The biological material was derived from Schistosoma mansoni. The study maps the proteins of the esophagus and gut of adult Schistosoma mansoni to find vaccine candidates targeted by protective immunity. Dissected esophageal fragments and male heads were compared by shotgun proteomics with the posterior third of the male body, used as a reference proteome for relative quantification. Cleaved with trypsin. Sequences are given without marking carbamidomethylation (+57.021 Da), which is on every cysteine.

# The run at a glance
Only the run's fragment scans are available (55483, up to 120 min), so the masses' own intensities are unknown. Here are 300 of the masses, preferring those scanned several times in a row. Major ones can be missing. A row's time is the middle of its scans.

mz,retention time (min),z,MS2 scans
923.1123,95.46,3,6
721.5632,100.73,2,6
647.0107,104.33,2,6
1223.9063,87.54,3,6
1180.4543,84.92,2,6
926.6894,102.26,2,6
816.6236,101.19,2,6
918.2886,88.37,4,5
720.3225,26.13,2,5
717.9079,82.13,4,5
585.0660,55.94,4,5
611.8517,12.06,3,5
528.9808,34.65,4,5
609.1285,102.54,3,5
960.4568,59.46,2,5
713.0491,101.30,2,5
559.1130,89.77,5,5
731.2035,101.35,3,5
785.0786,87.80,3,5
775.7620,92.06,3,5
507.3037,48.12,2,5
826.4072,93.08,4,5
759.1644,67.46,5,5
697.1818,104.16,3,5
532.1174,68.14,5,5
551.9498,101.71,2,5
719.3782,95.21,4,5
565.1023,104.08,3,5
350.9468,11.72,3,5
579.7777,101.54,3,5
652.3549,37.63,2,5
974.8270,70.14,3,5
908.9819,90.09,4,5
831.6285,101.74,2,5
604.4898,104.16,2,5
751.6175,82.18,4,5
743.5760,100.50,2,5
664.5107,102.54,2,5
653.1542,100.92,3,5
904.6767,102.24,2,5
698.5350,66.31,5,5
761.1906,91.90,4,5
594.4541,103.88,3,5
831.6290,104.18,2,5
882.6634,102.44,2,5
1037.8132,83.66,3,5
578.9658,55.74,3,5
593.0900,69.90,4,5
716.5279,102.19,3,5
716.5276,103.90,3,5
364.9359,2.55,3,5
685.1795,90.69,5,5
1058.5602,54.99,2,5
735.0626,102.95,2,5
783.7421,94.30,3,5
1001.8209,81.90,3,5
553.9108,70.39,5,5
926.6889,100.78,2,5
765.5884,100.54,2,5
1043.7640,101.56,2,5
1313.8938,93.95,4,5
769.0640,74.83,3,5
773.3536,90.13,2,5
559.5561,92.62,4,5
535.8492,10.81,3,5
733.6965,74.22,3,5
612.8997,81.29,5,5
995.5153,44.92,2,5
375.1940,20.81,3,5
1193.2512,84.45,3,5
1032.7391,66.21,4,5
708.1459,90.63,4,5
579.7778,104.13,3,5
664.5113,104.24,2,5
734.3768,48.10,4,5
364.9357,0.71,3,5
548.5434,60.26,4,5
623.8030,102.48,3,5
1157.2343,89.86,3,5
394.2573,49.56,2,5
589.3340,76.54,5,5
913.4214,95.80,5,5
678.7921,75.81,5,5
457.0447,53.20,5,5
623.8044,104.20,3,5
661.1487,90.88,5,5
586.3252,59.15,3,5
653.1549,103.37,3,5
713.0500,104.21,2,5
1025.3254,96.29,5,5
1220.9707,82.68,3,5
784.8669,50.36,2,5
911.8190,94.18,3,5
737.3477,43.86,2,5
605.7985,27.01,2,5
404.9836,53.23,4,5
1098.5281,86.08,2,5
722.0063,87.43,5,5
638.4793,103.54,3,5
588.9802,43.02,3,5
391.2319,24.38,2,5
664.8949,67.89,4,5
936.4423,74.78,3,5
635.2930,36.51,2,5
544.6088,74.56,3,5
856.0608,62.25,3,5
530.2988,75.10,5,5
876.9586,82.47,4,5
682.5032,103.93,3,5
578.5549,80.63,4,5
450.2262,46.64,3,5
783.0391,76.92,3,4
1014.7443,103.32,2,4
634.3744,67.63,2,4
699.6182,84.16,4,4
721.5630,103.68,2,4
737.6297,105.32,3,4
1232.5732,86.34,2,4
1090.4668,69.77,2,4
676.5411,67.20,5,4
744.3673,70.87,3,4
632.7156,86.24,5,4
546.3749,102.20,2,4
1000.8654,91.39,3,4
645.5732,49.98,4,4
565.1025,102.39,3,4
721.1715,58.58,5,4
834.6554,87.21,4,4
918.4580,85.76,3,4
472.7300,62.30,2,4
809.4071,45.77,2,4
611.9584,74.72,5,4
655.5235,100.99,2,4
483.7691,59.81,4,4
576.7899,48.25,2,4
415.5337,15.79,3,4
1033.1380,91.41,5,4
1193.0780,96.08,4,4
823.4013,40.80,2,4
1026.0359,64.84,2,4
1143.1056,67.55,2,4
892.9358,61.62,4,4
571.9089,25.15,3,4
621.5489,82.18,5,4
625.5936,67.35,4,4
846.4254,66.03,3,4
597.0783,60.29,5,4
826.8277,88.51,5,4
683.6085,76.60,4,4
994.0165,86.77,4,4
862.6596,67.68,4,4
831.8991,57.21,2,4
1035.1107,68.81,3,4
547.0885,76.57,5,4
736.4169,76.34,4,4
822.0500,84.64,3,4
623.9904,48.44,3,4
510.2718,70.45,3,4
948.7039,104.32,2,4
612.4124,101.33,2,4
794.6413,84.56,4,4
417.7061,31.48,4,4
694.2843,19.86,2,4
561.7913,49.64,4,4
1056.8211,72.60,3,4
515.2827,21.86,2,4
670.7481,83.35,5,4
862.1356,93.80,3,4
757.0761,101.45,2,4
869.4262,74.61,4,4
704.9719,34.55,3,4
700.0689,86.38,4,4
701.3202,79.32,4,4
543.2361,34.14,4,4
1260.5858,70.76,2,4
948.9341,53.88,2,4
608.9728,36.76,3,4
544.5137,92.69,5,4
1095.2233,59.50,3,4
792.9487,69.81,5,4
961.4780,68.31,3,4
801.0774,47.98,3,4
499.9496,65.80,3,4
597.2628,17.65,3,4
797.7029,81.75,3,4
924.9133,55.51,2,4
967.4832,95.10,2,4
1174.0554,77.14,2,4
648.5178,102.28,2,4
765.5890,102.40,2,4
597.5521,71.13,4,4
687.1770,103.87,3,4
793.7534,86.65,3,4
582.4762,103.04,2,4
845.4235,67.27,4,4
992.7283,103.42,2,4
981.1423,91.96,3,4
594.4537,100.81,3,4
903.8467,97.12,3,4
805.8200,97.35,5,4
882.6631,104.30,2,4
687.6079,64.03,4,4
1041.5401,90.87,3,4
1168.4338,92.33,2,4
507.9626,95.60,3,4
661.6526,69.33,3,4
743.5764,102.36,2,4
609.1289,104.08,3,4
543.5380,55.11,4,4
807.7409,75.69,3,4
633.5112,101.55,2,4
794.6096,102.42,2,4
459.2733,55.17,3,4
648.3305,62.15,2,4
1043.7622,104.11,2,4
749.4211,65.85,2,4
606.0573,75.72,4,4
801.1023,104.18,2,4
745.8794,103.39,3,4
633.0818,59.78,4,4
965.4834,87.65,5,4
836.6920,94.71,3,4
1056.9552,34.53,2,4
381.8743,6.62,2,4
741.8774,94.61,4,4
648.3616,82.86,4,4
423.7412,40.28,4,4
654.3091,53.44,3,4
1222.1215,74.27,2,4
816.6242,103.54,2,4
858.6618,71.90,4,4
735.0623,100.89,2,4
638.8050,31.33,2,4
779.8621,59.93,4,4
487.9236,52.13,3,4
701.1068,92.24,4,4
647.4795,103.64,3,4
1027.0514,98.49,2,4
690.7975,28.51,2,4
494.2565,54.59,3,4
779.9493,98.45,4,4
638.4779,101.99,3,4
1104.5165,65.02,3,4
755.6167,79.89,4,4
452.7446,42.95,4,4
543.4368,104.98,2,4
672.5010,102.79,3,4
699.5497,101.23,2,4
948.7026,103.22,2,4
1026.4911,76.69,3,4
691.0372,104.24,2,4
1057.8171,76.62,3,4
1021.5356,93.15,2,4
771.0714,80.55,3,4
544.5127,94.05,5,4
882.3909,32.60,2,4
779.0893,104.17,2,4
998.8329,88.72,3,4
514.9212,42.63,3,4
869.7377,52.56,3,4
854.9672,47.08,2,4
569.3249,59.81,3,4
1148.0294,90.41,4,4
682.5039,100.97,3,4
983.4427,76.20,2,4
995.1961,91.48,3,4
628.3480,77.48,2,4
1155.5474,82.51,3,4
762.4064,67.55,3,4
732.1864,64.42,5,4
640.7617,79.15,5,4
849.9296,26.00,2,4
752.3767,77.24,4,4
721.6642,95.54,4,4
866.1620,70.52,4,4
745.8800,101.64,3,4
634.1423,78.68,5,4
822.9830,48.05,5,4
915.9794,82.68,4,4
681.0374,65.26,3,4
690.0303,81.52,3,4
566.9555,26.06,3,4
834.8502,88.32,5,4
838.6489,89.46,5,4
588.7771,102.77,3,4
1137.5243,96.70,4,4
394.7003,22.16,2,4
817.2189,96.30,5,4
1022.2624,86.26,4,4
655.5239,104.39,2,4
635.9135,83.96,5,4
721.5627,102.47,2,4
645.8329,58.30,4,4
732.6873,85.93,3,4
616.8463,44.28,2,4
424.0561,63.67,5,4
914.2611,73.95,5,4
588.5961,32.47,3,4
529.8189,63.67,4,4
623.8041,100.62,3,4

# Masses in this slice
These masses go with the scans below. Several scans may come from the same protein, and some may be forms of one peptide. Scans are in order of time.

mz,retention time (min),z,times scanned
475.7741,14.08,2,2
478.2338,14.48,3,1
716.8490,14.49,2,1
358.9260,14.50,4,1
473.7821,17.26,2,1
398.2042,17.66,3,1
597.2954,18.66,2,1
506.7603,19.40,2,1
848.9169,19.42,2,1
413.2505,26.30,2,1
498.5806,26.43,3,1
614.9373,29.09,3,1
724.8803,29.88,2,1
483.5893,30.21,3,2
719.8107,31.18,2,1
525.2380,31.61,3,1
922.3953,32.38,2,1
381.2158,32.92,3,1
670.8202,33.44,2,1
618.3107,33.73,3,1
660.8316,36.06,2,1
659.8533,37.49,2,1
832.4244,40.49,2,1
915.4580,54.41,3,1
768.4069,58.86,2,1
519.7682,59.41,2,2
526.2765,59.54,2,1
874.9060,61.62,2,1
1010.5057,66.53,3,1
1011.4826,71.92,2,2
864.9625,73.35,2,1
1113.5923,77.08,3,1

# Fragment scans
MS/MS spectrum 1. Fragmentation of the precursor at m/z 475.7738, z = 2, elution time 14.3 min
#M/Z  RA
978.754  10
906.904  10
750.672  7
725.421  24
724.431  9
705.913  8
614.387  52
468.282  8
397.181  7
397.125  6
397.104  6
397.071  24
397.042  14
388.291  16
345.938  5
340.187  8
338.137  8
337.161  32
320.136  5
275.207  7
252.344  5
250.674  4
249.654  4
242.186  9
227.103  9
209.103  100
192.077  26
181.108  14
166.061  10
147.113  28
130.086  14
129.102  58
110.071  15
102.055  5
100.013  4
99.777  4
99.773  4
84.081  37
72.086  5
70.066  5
Leading candidate: AHQPELKK
Chance of being right: 99%
Source protein: Small nuclear ribonucleoprotein G (G4VI89)
Interpreted peaks:
147.113: y1 +K
275.207: y2 +K
388.291: y3 +L
614.387: y5 +PE
209.103: b2 +AH
337.161: b3 +Q
129.102: y1-H2O
130.086: y1-NH3
724.431: y6-H2O
725.421: y6-NH3
320.136: b3-NH3
181.108: a2
227.103: PE internal
242.186: LK internal
340.187: PEL internal
468.282: PELK internal
70.066: Imm-P
84.081: Imm-K-NH3
102.055: Imm-E
110.071: Imm-H

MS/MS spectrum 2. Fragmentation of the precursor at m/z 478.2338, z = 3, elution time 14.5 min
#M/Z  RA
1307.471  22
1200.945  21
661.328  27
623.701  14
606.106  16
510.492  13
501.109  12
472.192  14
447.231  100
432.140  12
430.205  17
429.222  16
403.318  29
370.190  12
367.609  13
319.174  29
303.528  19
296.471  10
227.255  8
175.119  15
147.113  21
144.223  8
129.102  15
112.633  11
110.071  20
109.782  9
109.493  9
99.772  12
Leading candidate: KKEEPCDVQGSR
Chance of being right: 90%
Source protein: LLGL domain-containing protein (A0A5K4F378)
Interpreted peaks:
175.119: y1 +R
319.174: y3 +GS
447.231: y4 +Q
661.328: y6 +DV
129.102: b2^2 +KK
429.222: y4-H2O
430.205: y4-NH3

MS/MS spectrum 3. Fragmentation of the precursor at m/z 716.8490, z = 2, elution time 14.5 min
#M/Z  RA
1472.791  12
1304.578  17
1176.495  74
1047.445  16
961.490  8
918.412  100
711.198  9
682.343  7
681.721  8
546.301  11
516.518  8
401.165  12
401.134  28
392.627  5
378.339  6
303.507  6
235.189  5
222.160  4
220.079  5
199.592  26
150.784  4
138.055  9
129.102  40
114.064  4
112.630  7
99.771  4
Leading candidate: KKEEPCDVQGSR
Chance of being right: 90%
Source protein: LLGL domain-containing protein (A0A5K4F378)
Interpreted peaks:
546.301: y5
918.412: y8 +PCD
1047.445: y9 +E
1176.495: y10 +E
1304.578: y11 +K

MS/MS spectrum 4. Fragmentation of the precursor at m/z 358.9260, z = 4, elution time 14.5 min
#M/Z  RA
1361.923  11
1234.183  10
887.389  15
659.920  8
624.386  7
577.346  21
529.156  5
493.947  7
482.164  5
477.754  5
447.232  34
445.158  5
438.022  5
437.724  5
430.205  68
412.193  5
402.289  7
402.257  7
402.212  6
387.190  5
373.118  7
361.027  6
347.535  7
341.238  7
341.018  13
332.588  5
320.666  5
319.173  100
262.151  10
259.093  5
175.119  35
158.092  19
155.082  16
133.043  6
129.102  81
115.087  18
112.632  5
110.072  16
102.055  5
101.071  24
Same neutral mass as scan 2, in a different charge state and at about the same time. The peaks in common include that scan's b2^2, y1, y3 and y4.
Leading candidate: KKEEPCDVQGSR
Chance of being right: 99%
Source protein: LLGL domain-containing protein (A0A5K4F378)
Interpreted peaks:
175.119: y1 +R
262.151: y2 +S
319.173: y3 +G
447.232: y4 +Q
129.102: b2^2 +KK
887.389: b7
158.092: y1-NH3
430.205: y4-NH3
259.093: EE internal
373.118: PCD internal
387.190: KEE internal
101.071: Imm-Q
102.055: Imm-E
133.043: Imm-C(cam)

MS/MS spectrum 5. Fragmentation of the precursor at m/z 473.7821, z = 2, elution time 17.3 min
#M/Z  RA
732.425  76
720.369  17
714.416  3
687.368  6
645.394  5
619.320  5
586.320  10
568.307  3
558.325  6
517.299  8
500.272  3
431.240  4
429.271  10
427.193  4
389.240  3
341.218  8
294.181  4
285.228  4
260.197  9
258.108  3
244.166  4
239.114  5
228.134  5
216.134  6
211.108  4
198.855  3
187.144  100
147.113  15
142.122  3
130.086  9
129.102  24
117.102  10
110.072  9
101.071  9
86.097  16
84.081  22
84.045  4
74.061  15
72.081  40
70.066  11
Leading candidate: TISKQELK
Chance of being right: 99%
Source protein: 16 kDa calcium-binding protein (A0A5K4F4R6)
Interpreted peaks:
147.113: y1 +K
260.197: y2 +L
389.240: y3 +E
517.299: y4 +Q
645.394: y5 +K
732.425: y6 +S
558.325: b5
687.368: b6 +E
129.102: y1-H2O
130.086: y1-NH3
500.272: y4-NH3
714.416: y6-H2O
74.061: a1
187.144: a2
216.134: SK internal
258.108: QE internal
84.045: Imm-E-H2O
84.081: Imm-K-NH3
86.097: Imm-L/I
101.071: Imm-Q

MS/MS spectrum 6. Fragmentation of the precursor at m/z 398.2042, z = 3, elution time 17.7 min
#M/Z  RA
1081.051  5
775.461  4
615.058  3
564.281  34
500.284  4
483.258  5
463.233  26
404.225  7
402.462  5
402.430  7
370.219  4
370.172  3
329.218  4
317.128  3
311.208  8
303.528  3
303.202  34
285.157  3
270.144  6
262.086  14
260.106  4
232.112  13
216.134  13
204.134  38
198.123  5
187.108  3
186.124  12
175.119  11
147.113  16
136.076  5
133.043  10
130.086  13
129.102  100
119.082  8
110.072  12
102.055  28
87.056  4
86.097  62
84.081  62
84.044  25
Leading candidate: SKINGETCVGK
Chance of being right: 99%
Source protein: DUF3421 domain-containing protein (A0A5K4FBP2)
Interpreted peaks:
147.113: y1 +K
204.134: y2 +G
303.202: y3 +V
463.233: y4 +C
564.281: y5 +T
216.134: b2 +SK
329.218: b3 +I
500.284: b5 +NG
129.102: y1-H2O
130.086: y1-NH3
186.124: y2-H2O
187.108: y2-NH3
198.123: b2-H2O
311.208: b3-H2O
483.258: b5-NH3
232.112: CV-CO internal
260.106: CV internal
262.086: TC internal
285.157: ING internal
317.128: CVG internal
84.044: Imm-E-H2O
84.081: Imm-K-NH3
86.097: Imm-L/I
87.056: Imm-N
102.055: Imm-E
133.043: Imm-C(cam)

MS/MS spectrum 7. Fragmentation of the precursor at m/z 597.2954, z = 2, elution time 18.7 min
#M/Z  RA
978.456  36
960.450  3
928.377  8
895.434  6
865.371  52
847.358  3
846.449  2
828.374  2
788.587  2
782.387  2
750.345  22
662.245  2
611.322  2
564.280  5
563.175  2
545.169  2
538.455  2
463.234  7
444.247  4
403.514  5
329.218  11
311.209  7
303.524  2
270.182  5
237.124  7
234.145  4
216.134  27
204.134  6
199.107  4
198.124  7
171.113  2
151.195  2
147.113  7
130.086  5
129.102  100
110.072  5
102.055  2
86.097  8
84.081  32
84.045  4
Compared with scan 6, the neutral mass is about 0.99 Da heavier. Recurring here: scan 6's b2, b3, y1, y2, y4 and y5.
Leading candidate: SKIN(deam)GETCVGK
Chance of being right: 99%
Source protein: DUF3421 domain-containing protein (A0A5K4FBP2)
Interpreted peaks:
147.113: y1 +K
204.134: y2 +G
463.234: y4 +CV
564.280: y5 +T
750.345: y7 +GE
865.371: y8 +N(deam)
978.456: y9 +I
216.134: b2 +SK
329.218: b3 +I
444.247: b4 +N(deam)
129.102: y1-H2O
130.086: y1-NH3
847.358: y8-H2O
960.450: y9-H2O
198.124: b2-H2O
199.107: b2-NH3
311.209: b3-H2O
84.045: Imm-E-H2O
84.081: Imm-K-NH3
86.097: Imm-L/I
102.055: Imm-E

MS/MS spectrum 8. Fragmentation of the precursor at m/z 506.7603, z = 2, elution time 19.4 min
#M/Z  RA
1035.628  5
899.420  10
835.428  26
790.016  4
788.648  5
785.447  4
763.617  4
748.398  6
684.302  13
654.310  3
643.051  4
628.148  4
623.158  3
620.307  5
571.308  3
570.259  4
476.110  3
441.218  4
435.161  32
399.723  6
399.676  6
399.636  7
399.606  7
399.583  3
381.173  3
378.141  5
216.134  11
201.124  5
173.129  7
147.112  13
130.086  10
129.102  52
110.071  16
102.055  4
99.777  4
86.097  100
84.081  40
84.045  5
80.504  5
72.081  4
Leading candidate: ISKNEFM(ox)K
Chance of being right: 99%
Source protein: 16 kDa calcium-binding protein (A0A5K4F4R6)
Interpreted peaks:
147.112: y1 +K
441.218: y3 +FM(ox)
570.259: y4 +E
684.302: y5 +N
899.420: y7 +SK
201.124: b2 +IS
129.102: y1-H2O
130.086: y1-NH3
620.307: y5-CH4SO
748.398: y6-CH4SO
835.428: y7-CH4SO
173.129: a2
84.045: Imm-E-H2O
84.081: Imm-K-NH3
86.097: Imm-L/I
102.055: Imm-E

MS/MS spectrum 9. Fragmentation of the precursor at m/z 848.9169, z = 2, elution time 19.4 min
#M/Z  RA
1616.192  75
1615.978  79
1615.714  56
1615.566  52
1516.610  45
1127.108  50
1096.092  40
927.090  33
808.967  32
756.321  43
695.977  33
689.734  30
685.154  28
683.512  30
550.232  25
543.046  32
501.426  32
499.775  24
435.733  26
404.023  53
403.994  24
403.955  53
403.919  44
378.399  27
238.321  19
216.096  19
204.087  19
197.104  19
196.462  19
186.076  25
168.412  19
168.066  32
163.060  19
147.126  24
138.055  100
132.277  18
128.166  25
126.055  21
Leading candidate: TNTSSHQNTEISHLK
Chance of being right: 60%
Close rivals: anything else 40%
Source protein: Putative vasodilator-stimulated phosphoprotein (A0A3Q0KER6), if the peptide is right
Interpreted peaks:
216.096: b2 +TN
756.321: b7

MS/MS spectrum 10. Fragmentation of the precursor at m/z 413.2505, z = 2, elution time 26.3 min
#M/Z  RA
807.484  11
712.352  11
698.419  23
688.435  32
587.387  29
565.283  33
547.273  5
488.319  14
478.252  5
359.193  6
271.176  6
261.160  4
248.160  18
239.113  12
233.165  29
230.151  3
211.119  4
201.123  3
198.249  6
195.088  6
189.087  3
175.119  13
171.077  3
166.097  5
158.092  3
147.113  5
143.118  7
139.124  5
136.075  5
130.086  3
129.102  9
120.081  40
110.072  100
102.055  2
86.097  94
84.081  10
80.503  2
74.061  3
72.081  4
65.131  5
Leading candidate: HTVSILR
Chance of being right: 98%
Source protein: LLGL domain-containing protein (A0A5K4F378)
Interpreted peaks:
175.119: y1 +R
488.319: y4 +SIL
587.387: y5 +V
688.435: y6 +T
239.113: b2 +HT
158.092: y1-NH3
271.176: y2-NH3
211.119: a2
201.123: TV internal
72.081: Imm-V
74.061: Imm-T
86.097: Imm-L/I
110.072: Imm-H

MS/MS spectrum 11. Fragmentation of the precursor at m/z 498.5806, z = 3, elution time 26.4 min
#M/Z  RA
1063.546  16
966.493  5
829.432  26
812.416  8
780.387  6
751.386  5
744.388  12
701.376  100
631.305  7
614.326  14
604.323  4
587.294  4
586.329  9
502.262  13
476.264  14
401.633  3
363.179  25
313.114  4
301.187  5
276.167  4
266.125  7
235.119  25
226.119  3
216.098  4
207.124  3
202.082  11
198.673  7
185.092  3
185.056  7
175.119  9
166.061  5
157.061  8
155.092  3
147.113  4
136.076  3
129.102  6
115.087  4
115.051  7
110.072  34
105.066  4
Leading candidate: SNQTPHQPQLGMR
Chance of being right: 99%
Source protein: LLGL domain-containing protein (A0A5K4F378)
Interpreted peaks:
175.119: y1 +R
363.179: y3 +GM
476.264: y4 +L
604.323: y5 +Q
701.376: y6 +P
829.432: y7 +Q
966.493: y8 +H
1063.546: y9 +P
202.082: b2 +SN
587.294: y5-NH3
185.056: b2-NH3
313.114: b3-NH3
207.124: PH-CO internal
226.119: QP internal
235.119: PH internal
266.125: HQ internal
110.072: Imm-H

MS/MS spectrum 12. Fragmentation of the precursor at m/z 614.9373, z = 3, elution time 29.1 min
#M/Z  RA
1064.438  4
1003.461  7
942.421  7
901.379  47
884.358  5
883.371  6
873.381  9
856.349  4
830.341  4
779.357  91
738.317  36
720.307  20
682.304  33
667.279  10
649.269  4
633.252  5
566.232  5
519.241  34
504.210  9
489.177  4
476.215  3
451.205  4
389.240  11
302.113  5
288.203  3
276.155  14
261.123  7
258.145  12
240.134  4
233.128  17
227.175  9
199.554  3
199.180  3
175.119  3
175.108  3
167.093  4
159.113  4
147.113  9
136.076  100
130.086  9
Leading candidate: AANGHDTAYYPYGGEEK
Chance of being right: 99%
Source protein: DUF3421 domain-containing protein (A0A5K4FBP2)
Interpreted peaks:
147.113: y1 +K
276.155: y2 +E
519.241: y5 +GGE
682.304: y6 +Y
779.357: y7 +P
942.421: y8 +Y
451.205: b5
566.232: b6 +D
667.279: b7 +T
738.317: b8 +A
901.379: b9 +Y
1064.438: b10 +Y
130.086: y1-NH3
258.145: y2-H2O
649.269: b7-H2O
720.307: b8-H2O
883.371: b9-H2O
884.358: b9-NH3
873.381: a9
233.128: YP-CO internal
261.123: YP internal
504.210: PYGGE internal
633.252: PYGGEE internal
136.076: Imm-Y

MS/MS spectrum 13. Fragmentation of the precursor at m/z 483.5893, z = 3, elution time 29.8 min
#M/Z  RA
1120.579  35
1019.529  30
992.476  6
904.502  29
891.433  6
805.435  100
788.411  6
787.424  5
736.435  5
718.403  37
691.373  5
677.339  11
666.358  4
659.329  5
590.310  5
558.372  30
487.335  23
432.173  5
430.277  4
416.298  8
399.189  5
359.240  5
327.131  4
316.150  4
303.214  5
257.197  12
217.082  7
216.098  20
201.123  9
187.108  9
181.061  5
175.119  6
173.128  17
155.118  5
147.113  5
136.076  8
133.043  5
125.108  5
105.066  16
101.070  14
Leading candidate: LSQTDVSCAALRK
Chance of being right: 99%
Source protein: 16 kDa calcium-binding protein (A0A5K4F4R6)
Interpreted peaks:
147.113: y1 +K
303.214: y2 +R
416.298: y3 +L
487.335: y4 +A
558.372: y5 +A
718.403: y6 +C
805.435: y7 +S
904.502: y8 +V
1019.529: y9 +D
1120.579: y10 +T
201.123: b2 +LS
787.424: y7-H2O
788.411: y7-NH3
659.329: y12-H2O^2
173.128: a2
187.108: VS internal
216.098: SQ internal
217.082: TD internal
316.150: TDV internal
432.173: SQTD internal
101.070: Imm-Q
133.043: Imm-C(cam)

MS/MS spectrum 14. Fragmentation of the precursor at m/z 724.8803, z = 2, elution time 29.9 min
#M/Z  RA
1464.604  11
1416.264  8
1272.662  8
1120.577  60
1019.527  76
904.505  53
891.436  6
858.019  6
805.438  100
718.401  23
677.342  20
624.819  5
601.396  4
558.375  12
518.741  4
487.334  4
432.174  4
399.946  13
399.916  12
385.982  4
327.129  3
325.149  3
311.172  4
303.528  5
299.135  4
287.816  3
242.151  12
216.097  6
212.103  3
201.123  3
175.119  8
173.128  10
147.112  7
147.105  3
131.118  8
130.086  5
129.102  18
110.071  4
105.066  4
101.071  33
Same neutral mass as scan 13, in a different charge state and at about the same time. The peaks in common include scan 13's y1, y4, y5, y6, y7, y8, y9 and y10.
Leading candidate: LSQTDVSCAALRK
Chance of being right: 99%
Source protein: 16 kDa calcium-binding protein (A0A5K4F4R6)
Interpreted peaks:
147.112: y1 +K
487.334: y4 +ALR
558.375: y5 +A
718.401: y6 +C
805.438: y7 +S
904.505: y8 +V
1019.527: y9 +D
1120.577: y10 +T
624.819: y11^2 +Q
201.123: b2 +LS
129.102: y1-H2O
130.086: y1-NH3
311.172: b3-H2O
173.128: a2
216.097: SQ internal
432.174: SQTD internal
101.071: Imm-Q

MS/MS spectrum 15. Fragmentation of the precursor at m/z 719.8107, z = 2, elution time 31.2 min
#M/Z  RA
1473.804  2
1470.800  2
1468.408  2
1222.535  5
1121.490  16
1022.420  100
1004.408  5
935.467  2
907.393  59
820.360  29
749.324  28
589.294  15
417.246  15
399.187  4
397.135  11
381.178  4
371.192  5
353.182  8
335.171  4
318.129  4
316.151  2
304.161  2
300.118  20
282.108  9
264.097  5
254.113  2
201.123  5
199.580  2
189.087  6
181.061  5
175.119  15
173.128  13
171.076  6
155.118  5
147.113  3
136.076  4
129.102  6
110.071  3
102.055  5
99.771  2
Leading candidate: ESTVDSACGDLER
Chance of being right: 99%
Source protein: LLGL domain-containing protein (A0A5K4F378)
Interpreted peaks:
175.119: y1 +R
304.161: y2 +E
417.246: y3 +L
589.294: y5 +GD
749.324: y6 +C
820.360: y7 +A
907.393: y8 +S
1022.420: y9 +D
1121.490: y10 +V
1222.535: y11 +T
318.129: b3 +EST
1004.408: y9-H2O
300.118: b3-H2O
399.187: b4-H2O
102.055: a1
189.087: a2
173.128: TV-CO internal
201.123: TV internal
316.151: TVD internal

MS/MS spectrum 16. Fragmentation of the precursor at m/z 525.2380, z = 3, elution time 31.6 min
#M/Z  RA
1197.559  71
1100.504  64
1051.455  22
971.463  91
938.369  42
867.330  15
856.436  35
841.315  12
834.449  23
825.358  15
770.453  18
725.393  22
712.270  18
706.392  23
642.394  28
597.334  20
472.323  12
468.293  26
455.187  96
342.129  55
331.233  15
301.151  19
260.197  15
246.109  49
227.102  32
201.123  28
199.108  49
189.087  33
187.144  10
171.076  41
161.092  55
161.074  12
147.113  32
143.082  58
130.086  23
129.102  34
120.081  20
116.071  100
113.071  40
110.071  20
Leading candidate: STGMPEDMQEHAIK
Chance of being right: 99%
Source protein: Dynein light chain (c3412_g1_i1, A0A146MGF5)
Interpreted peaks:
147.113: y1 +K
260.197: y2 +I
331.233: y3 +A
468.293: y4 +H
597.334: y5 +E
725.393: y6 +Q
856.436: y7 +M
971.463: y8 +D
1100.504: y9 +E
1197.559: y10 +P
189.087: b2 +ST
246.109: b3 +G
129.102: y1-H2O
130.086: y1-NH3
171.076: b2-H2O
161.092: a2
199.108: PE-CO internal
227.102: PE internal
342.129: PED internal
110.071: Imm-H

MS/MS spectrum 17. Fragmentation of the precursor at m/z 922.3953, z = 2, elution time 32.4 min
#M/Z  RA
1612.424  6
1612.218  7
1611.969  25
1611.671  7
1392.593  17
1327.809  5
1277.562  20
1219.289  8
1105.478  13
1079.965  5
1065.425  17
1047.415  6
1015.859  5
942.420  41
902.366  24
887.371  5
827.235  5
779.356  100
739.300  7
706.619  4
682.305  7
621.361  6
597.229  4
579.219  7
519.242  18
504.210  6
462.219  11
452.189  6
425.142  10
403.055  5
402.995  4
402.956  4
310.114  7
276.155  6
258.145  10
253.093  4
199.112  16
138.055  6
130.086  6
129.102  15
Compared with scan 12, this peptide measures about 0.99 Da heavier. The peaks in common include that scan's y2, y5, y6, y7 and y8. Moved by the same mass: that scan's b5 to 452.189, b8 to 739.300, b9 to 902.366, b10 to 1065.425.
Leading candidate: AAN(deam)GHDTAYYPYGGEEK
Chance of being right: 90%
Source protein: DUF3421 domain-containing protein (A0A5K4FBP2)
Interpreted peaks:
276.155: y2 +EK
462.219: y4 +GE
519.242: y5 +G
682.305: y6 +Y
779.356: y7 +P
942.420: y8 +Y
1105.478: y9 +Y
1277.562: y11 +TA
1392.593: y12 +D
452.189: b5
739.300: b8 +DTA
902.366: b9 +Y
1065.425: b10 +Y
129.102: y1-H2O
130.086: y1-NH3
258.145: y2-H2O
1047.415: b10-H2O
253.093: HD internal
310.114: N(deam)GH internal
425.142: N(deam)GHD internal
504.210: PYGGE internal

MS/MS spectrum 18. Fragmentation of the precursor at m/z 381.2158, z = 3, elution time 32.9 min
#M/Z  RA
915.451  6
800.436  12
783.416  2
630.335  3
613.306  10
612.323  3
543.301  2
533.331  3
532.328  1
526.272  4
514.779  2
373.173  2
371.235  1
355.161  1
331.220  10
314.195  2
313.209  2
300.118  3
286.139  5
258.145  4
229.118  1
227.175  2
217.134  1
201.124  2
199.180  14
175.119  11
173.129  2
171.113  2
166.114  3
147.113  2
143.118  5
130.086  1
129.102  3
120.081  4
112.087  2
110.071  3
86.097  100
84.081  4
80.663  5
Leading candidate: ILDGISPDRR
Chance of being right: 99%
Source protein: LLGL domain-containing protein (A0A5K4F378)
Interpreted peaks:
175.119: y1 +R
331.220: y2 +R
166.114: y2^2
543.301: y4 +PD
630.335: y5 +S
800.436: y7 +GI
514.779: y9^2 +LD
227.175: b2 +IL
313.209: y2-H2O
314.195: y2-NH3
526.272: y4-NH3
612.323: y5-H2O
613.306: y5-NH3
783.416: y7-NH3
199.180: a2
143.118: GI-CO internal
171.113: GI internal
173.129: IS-CO internal
201.124: IS internal
229.118: LD internal
258.145: GIS internal
286.139: LDG internal
300.118: SPD internal
373.173: DGIS internal
86.097: Imm-L/I
112.087: Imm-R-NH3

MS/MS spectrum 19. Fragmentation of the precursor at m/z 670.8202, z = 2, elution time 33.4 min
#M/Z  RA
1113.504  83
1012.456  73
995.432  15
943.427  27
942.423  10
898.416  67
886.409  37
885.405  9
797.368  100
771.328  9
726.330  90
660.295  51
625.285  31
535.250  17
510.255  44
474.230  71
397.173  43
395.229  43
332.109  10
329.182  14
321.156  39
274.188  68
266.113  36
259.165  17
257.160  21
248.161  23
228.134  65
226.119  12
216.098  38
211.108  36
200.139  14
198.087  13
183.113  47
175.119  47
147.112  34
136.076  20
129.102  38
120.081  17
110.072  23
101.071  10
Leading candidate: LNTNTATDDFTK
Chance of being right: 99%
Source protein: LLGL domain-containing protein (A0A5K4F378)
Interpreted peaks:
147.112: y1 +K
248.161: y2 +T
395.229: y3 +F
510.255: y4 +D
625.285: y5 +D
726.330: y6 +T
797.368: y7 +A
898.416: y8 +T
1012.456: y9 +N
1113.504: y10 +T
228.134: b2 +LN
329.182: b3 +T
129.102: y1-H2O
995.432: y9-NH3
211.108: b2-NH3
200.139: a2
198.087: NT-H2O internal
216.098: NT internal
332.109: TDD internal
120.081: Imm-F

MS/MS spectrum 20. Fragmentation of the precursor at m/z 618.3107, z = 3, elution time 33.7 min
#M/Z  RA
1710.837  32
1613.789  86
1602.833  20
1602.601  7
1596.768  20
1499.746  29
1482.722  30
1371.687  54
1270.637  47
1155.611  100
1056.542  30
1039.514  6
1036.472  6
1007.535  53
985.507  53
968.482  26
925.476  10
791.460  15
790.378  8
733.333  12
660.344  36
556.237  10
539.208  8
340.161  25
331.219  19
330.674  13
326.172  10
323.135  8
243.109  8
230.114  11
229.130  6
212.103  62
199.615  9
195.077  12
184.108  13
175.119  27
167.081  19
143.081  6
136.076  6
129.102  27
Leading candidate: AAPNQTDVAPLDEAERR
Chance of being right: 99%
Source protein: LLGL domain-containing protein (A0A5K4F378)
Interpreted peaks:
175.119: y1 +R
331.219: y2 +R
660.344: y5 +EAE
330.674: y5^2
985.507: y8 +PLD
1056.542: y9 +A
1155.611: y10 +V
1270.637: y11 +D
1371.687: y12 +T
1499.746: y13 +Q
1613.789: y14 +N
1710.837: y15 +P
143.081: b2 +AA
968.482: y8-NH3
1039.514: y9-NH3
1482.722: y13-NH3
1596.768: y14-NH3
184.108: PN-CO internal
212.103: PN internal
230.114: QT internal
243.109: NQ internal
326.172: PLD internal
340.161: PNQ internal
556.237: PNQTD internal

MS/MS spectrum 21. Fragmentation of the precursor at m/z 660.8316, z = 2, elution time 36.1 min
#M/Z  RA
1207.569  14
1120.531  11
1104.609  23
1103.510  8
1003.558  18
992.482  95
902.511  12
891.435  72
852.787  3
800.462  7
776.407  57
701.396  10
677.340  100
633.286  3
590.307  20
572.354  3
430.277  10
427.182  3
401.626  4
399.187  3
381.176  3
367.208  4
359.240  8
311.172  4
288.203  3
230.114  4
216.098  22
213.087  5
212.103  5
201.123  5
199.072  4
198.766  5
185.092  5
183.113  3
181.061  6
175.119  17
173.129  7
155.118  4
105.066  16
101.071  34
Against scan 14, the neutral mass is about 128.10 Da lighter. The peaks in common include that scan's b2. Shifted by that mass: that scan's y4 to 359.240 (y3 here), y5 to 430.277 (y4 here), y6 to 590.307 (y5 here), y7 to 677.340 (y6 here), y8 to 776.407 (y7 here).
Leading candidate: LSQTDVSCAALR
Chance of being right: 99%
Source protein: 16 kDa calcium-binding protein (A0A5K4F4R6)
Interpreted peaks:
175.119: y1 +R
288.203: y2 +L
359.240: y3 +A
430.277: y4 +A
590.307: y5 +C
677.340: y6 +S
776.407: y7 +V
891.435: y8 +D
992.482: y9 +T
1120.531: y10 +Q
1207.569: y11 +S
201.123: b2 +LS
1103.510: y10-NH3
183.113: b2-H2O
311.172: b3-H2O
173.129: a2
212.103: QT-H2O internal
216.098: SQ internal
230.114: QT internal
101.071: Imm-Q

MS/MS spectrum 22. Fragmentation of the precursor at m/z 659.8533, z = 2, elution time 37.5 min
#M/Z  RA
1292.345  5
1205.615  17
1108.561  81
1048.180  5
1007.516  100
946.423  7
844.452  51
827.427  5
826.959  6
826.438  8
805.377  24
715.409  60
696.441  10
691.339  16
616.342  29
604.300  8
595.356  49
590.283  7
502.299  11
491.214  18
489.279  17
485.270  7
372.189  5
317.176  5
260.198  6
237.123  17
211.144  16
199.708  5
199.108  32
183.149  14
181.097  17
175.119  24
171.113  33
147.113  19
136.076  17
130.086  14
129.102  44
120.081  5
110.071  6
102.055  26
Leading candidate: IPTYEVNNQIK
Chance of being right: 99%
Source protein: Isoleucine--tRNA ligase, cytoplasmic (A0A3Q0KEX5)
Interpreted peaks:
147.113: y1 +K
260.198: y2 +I
502.299: y4 +NQ
616.342: y5 +N
715.409: y6 +V
844.452: y7 +E
1007.516: y8 +Y
1108.561: y9 +T
1205.615: y10 +P
211.144: b2 +IP
604.300: b5 +TYE
129.102: y1-H2O
130.086: y1-NH3
485.270: y4-NH3
826.438: y7-H2O
827.427: y7-NH3
183.149: a2
171.113: PT-CO internal
181.097: PT-H2O internal
199.108: PT internal
491.214: PTYE internal
590.283: PTYEV internal
102.055: Imm-E
136.076: Imm-Y

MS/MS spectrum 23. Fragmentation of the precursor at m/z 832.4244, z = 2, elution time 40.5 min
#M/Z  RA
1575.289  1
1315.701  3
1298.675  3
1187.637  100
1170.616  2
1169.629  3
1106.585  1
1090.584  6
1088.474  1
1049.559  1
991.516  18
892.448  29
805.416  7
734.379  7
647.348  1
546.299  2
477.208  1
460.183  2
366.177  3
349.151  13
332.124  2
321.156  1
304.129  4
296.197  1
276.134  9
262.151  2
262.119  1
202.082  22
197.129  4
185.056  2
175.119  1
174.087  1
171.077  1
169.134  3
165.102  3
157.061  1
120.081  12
Leading candidate: SNFQPVVSASTANVSR
Chance of being right: 99%
Source protein: LLGL domain-containing protein (A0A5K4F378)
Interpreted peaks:
175.119: y1 +R
262.151: y2 +S
546.299: y5 +ANV
647.348: y6 +T
734.379: y7 +S
805.416: y8 +A
892.448: y9 +S
991.516: y10 +V
1090.584: y11 +V
1187.637: y12 +P
1315.701: y13 +Q
202.082: b2 +SN
349.151: b3 +F
477.208: b4 +Q
1169.629: y12-H2O
1170.616: y12-NH3
1298.675: y13-NH3
185.056: b2-NH3
332.124: b3-NH3
460.183: b4-NH3
174.087: a2
321.156: a3
169.134: PV-CO internal
197.129: PV internal
262.119: NF internal
276.134: FQ internal
296.197: PVV internal
120.081: Imm-F

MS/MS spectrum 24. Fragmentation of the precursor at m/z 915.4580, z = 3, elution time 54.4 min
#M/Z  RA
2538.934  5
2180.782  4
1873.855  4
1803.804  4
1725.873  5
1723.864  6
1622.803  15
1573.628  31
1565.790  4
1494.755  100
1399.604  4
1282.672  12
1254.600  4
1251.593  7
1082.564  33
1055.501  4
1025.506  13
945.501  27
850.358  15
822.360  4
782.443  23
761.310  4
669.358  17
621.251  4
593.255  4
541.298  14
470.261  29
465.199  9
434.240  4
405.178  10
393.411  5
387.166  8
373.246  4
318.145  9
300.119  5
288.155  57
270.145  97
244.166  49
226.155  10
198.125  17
Leading candidate: SSLLPGYSSETGAPDSIHYIQAPEPK
Chance of being right: 90%
Source protein: Isoleucine--tRNA ligase, cytoplasmic (A0A3Q0KEX5)
Interpreted peaks:
244.166: y2 +PK
470.261: y4 +PE
541.298: y5 +A
669.358: y6 +Q
782.443: y7 +I
945.501: y8 +Y
1082.564: y9 +H
1282.672: y11 +SI
1494.755: y13 +PD
1565.790: y14 +A
1622.803: y15 +G
1723.864: y16 +T
288.155: b3 +SSL
226.155: y2-H2O
270.145: b3-H2O
300.119: PDS internal
318.145: PGY internal
405.178: PGYS internal
621.251: PGYSSE internal

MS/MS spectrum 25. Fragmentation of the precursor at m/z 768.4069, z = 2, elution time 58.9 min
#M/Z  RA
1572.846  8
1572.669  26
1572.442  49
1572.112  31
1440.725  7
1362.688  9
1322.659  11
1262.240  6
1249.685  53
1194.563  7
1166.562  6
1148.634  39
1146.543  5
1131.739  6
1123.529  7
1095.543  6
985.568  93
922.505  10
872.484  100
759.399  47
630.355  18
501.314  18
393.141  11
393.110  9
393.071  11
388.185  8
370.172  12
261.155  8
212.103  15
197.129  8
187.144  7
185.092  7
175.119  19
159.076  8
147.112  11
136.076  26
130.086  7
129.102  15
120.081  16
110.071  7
Leading candidate: SAQTYIIEELNVR
Chance of being right: 99%
Source protein: Isoleucine--tRNA ligase, cytoplasmic (A0A3Q0KEX5)
Interpreted peaks:
175.119: y1 +R
501.314: y4 +LNV
630.355: y5 +E
759.399: y6 +E
872.484: y7 +I
985.568: y8 +I
1148.634: y9 +Y
1249.685: y10 +T
159.076: b2 +SA
388.185: b4 +QT
370.172: b4-H2O
136.076: Imm-Y

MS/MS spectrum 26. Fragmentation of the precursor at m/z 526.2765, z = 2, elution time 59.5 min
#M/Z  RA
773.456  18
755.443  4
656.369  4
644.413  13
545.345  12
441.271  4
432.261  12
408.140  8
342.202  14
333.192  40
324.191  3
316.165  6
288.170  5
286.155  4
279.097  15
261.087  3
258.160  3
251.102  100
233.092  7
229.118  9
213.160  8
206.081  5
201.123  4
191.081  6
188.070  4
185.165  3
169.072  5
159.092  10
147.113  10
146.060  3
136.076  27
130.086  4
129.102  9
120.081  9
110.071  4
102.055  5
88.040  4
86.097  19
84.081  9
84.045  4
Leading candidate: DYEVLVWK
Chance of being right: 99%
Source protein: DUF3421 domain-containing protein (A0A5K4FBP2)
Interpreted peaks:
147.113: y1 +K
333.192: y2 +W
432.261: y3 +V
545.345: y4 +L
644.413: y5 +V
773.456: y6 +E
279.097: b2 +DY
408.140: b3 +E
129.102: y1-H2O
130.086: y1-NH3
316.165: y2-NH3
755.443: y6-H2O
261.087: b2-H2O
88.040: a1
251.102: a2
185.165: VL-CO internal
201.123: EV-CO internal
213.160: VL internal
229.118: EV internal
258.160: VW-CO internal
286.155: VW internal
324.191: EVL-H2O internal
342.202: EVL internal
441.271: EVLV internal
84.045: Imm-E-H2O
84.081: Imm-K-NH3
86.097: Imm-L/I
102.055: Imm-E
136.076: Imm-Y
159.092: Imm-W

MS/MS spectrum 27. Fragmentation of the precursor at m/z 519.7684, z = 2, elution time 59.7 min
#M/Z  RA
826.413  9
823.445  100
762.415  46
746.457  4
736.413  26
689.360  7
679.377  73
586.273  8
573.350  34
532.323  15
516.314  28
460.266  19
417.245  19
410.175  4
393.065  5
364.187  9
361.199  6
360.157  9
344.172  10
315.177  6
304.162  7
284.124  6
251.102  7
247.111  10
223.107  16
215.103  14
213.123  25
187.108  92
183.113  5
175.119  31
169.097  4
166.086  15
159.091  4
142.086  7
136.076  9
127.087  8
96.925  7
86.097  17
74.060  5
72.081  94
Leading candidate: (ac)-AVM(ox)YVLER
Chance of being right: 99%
Source protein: 16 kDa calcium-binding protein (A0A5K4F4R6)
Interpreted peaks:
175.119: y1 +R
304.162: y2 +E
417.245: y3 +L
516.314: y4 +V
679.377: y5 +Y
826.413: y6 +M(ox)
213.123: b2 +(ac)-AV
360.157: b3 +M(ox)
762.415: y6-CH4SO
410.175: VM(ox)Y internal
72.081: Imm-V
86.097: Imm-L/I
136.076: Imm-Y

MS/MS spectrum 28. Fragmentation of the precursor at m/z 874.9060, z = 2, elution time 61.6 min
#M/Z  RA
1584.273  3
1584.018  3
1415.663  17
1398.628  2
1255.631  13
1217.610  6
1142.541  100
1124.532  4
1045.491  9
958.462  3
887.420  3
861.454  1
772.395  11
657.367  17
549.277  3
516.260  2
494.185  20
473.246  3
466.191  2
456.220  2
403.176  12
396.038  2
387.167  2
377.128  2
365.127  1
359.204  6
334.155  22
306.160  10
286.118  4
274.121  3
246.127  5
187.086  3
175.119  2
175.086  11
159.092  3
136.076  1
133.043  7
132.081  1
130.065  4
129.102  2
Leading candidate: FWCLPSADDAINPSR
Chance of being right: 99%
Source protein: LLGL domain-containing protein (A0A5K4F378)
Interpreted peaks:
175.119: y1 +R
359.204: y3 +PS
473.246: y4 +N
657.367: y6 +AI
772.395: y7 +D
887.420: y8 +D
958.462: y9 +A
1045.491: y10 +S
1142.541: y11 +P
1255.631: y12 +L
1415.663: y13 +C
334.155: b2 +FW
494.185: b3 +C
456.220: y4-NH3
1124.532: y11-H2O
1398.628: y13-NH3
306.160: a2
466.191: a3
246.127: CL-CO internal
274.121: CL internal
133.043: Imm-C(cam)
159.092: Imm-W

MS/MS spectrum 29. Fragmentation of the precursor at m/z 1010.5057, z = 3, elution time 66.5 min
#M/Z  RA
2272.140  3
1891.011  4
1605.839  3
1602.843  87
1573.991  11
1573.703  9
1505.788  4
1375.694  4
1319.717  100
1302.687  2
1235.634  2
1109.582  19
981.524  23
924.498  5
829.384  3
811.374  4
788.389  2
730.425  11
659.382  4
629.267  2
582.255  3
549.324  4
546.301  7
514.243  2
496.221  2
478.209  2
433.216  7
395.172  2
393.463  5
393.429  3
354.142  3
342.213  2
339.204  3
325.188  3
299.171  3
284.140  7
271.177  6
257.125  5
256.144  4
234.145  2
Leading candidate: GGAIADNPSGGGWSSLPWPIQGGHALINGSR
Chance of being right: 90%
Source protein: LLGL domain-containing protein (A0A5K4F378)
Interpreted peaks:
433.216: y4
546.301: y5 +I
659.382: y6 +L
730.425: y7 +A
924.498: y9 +GH
981.524: y10 +G
1109.582: y11 +Q
1319.717: y13 +PI
1505.788: y14 +W
1602.843: y15 +P
299.171: b4
1302.687: y13-NH3
582.255: b7-NH3
1375.694: b29-H2O^2
271.177: a4
256.144: PW-CO internal
284.140: PW internal
339.204: PIQ internal

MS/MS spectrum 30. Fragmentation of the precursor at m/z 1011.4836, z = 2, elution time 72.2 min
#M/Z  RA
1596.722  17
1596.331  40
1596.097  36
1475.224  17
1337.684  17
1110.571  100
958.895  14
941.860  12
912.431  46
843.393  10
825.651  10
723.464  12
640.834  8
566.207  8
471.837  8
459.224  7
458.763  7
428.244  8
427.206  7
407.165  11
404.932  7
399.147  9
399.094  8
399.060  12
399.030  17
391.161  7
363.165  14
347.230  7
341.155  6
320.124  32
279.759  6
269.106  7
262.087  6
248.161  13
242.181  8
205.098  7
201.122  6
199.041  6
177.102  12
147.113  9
Leading candidate: GFDAFM(ox)NIVVSDAYEVTK
Chance of being right: 99%
Source protein: Small nuclear ribonucleoprotein G (G4VI89)
Interpreted peaks:
147.113: y1 +K
248.161: y2 +T
347.230: y3 +V
912.431: y8
1110.571: y10 +VV
1337.684: y12 +NI
205.098: b2 +GF
320.124: b3 +D
391.161: b4 +A
177.102: a2
363.165: a4
201.122: VT internal
262.087: M(ox)N internal

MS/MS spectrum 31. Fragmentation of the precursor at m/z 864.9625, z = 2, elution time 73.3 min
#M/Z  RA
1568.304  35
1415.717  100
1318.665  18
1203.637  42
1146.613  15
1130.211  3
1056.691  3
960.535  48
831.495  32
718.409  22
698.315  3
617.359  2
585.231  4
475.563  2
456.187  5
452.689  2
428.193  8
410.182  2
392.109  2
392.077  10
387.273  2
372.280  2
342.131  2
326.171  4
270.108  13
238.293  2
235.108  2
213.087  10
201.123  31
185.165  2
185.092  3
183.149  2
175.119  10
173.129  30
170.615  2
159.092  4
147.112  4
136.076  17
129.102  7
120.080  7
Leading candidate: SILPDGWELTTEVIR
Chance of being right: 99%
Source protein: Isoleucine--tRNA ligase, cytoplasmic (A0A3Q0KEX5)
Interpreted peaks:
175.119: y1 +R
387.273: y3 +VI
617.359: y5 +TE
718.409: y6 +T
831.495: y7 +L
960.535: y8 +E
1146.613: y9 +W
1203.637: y10 +G
1318.665: y11 +D
1415.717: y12 +P
201.123: b2 +SI
173.129: a2
185.092: PD-CO internal
213.087: PD internal
270.108: PDG internal
326.171: LPD internal
456.187: PDGW internal
585.231: PDGWE internal
698.315: PDGWEL internal
159.092: Imm-W

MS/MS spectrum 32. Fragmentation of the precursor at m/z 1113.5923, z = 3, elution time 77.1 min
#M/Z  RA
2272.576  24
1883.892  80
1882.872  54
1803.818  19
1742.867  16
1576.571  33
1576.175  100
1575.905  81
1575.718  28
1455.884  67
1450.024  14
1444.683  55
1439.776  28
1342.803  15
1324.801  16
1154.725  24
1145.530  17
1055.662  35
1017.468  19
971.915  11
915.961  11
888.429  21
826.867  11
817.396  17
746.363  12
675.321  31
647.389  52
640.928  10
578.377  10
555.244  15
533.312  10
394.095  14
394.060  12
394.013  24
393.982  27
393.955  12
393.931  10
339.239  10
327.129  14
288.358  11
Leading candidate: KPLPPQPLLAVSTIPDNIDALQEAAAGEGWAR
Chance of being right: 90%
Source protein: LLGL domain-containing protein (A0A5K4F378)
Interpreted peaks:
675.321: y6
746.363: y7 +A
817.396: y8 +A
888.429: y9 +A
1017.468: y10 +E
1145.530: y11 +Q
1444.683: y14 +DAL
1883.892: y18
339.239: b3 +KPL
1055.662: b10
1154.725: b11 +V
1342.803: b13 +ST
1455.884: b14 +I
1324.801: b13-H2O
327.129: PDN internal
533.312: PLPPQ internal
555.244: PDNID internal

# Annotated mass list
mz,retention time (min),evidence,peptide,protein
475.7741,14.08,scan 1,AHQPELKK,Small nuclear ribonucleoprotein G (G4VI89)
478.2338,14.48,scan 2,KKEEPCDVQGSR,LLGL domain-containing protein (A0A5K4F378)
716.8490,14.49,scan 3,KKEEPCDVQGSR,LLGL domain-containing protein (A0A5K4F378)
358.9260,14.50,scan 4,KKEEPCDVQGSR,LLGL domain-containing protein (A0A5K4F378)
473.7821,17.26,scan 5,TISKQELK,16 kDa calcium-binding protein (A0A5K4F4R6)
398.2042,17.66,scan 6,SKINGETCVGK,DUF3421 domain-containing protein (A0A5K4FBP2)
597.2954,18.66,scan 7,SKIN(deam)GETCVGK,DUF3421 domain-containing protein (A0A5K4FBP2)
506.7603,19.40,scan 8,ISKNEFM(ox)K,16 kDa calcium-binding protein (A0A5K4F4R6)
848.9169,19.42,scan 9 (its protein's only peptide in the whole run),TNTSSHQNTEISHLK (uncertain),"Putative vasodilator-stimulated phosphoprotein (A0A3Q0KER6), if the peptide is right (rests on one peptide)"
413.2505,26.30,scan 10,HTVSILR,LLGL domain-containing protein (A0A5K4F378)
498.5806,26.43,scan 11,SNQTPHQPQLGMR,LLGL domain-containing protein (A0A5K4F378)
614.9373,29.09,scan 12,AANGHDTAYYPYGGEEK,DUF3421 domain-containing protein (A0A5K4FBP2)
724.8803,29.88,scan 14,LSQTDVSCAALRK,16 kDa calcium-binding protein (A0A5K4F4R6)
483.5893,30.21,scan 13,LSQTDVSCAALRK,16 kDa calcium-binding protein (A0A5K4F4R6)
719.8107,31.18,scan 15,ESTVDSACGDLER,LLGL domain-containing protein (A0A5K4F378)
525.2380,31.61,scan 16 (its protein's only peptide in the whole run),STGMPEDMQEHAIK,Dynein light chain (A0A146MGF5) (rests on one peptide)
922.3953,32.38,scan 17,AAN(deam)GHDTAYYPYGGEEK,DUF3421 domain-containing protein (A0A5K4FBP2)
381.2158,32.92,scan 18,ILDGISPDRR,LLGL domain-containing protein (A0A5K4F378)
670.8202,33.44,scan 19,LNTNTATDDFTK,LLGL domain-containing protein (A0A5K4F378)
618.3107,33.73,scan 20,AAPNQTDVAPLDEAERR,LLGL domain-containing protein (A0A5K4F378)
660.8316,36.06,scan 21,LSQTDVSCAALR,16 kDa calcium-binding protein (A0A5K4F4R6)
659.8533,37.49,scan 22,IPTYEVNNQIK,"Isoleucine--tRNA ligase, cytoplasmic (A0A3Q0KEX5)"
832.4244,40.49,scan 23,SNFQPVVSASTANVSR,LLGL domain-containing protein (A0A5K4F378)
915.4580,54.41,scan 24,SSLLPGYSSETGAPDSIHYIQAPEPK,"Isoleucine--tRNA ligase, cytoplasmic (A0A3Q0KEX5)"
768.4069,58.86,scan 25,SAQTYIIEELNVR,"Isoleucine--tRNA ligase, cytoplasmic (A0A3Q0KEX5)"
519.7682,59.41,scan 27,(ac)-AVM(ox)YVLER,16 kDa calcium-binding protein (A0A5K4F4R6)
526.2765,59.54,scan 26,DYEVLVWK,DUF3421 domain-containing protein (A0A5K4FBP2)
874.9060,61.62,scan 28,FWCLPSADDAINPSR,LLGL domain-containing protein (A0A5K4F378)
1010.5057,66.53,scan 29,GGAIADNPSGGGWSSLPWPIQGGHALINGSR,LLGL domain-containing protein (A0A5K4F378)
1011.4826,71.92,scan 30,GFDAFM(ox)NIVVSDAYEVTK,Small nuclear ribonucleoprotein G (G4VI89)
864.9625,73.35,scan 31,SILPDGWELTTEVIR,"Isoleucine--tRNA ligase, cytoplasmic (A0A3Q0KEX5)"
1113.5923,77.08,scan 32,KPLPPQPLLAVSTIPDNIDALQEAAAGEGWAR,LLGL domain-containing protein (A0A5K4F378)

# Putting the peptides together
- Scans 1 and 30: 2 peptides of Small nuclear ribonucleoprotein G (G4VI89). These scans cover residues 4-11 and 33-50 of its 76 residues.
- Scans 2, 3, 4, 10, 11, 15, 18, 19, 20, 23, 28, 29 and 32: 11 peptides of LLGL domain-containing protein (A0A5K4F378). These scans cover residues 21-32, 183-219, 284-296, 376-382, 524-554, 794-825, 850-865, 878-894 and 1088-1100 of its 1303 residues.
- Scans 5, 8, 13, 14, 21 and 27: 5 peptides of 16 kDa calcium-binding protein (A0A5K4F4R6). These scans cover residues 2-9, 56-63, 69-81 and 93-100 of its 143 residues.
- Scans 6, 7, 12, 17 and 26: 3 peptides of DUF3421 domain-containing protein (A0A5K4FBP2). These scans cover residues 49-65, 114-124 and 145-152 of its 155 residues.
- Scans 22, 24, 25 and 31: 4 peptides of Isoleucine--tRNA ligase, cytoplasmic (A0A3Q0KEX5). These scans cover residues 813-838, 893-905, 1124-1138 and 1156-1166 of its 1267 residues.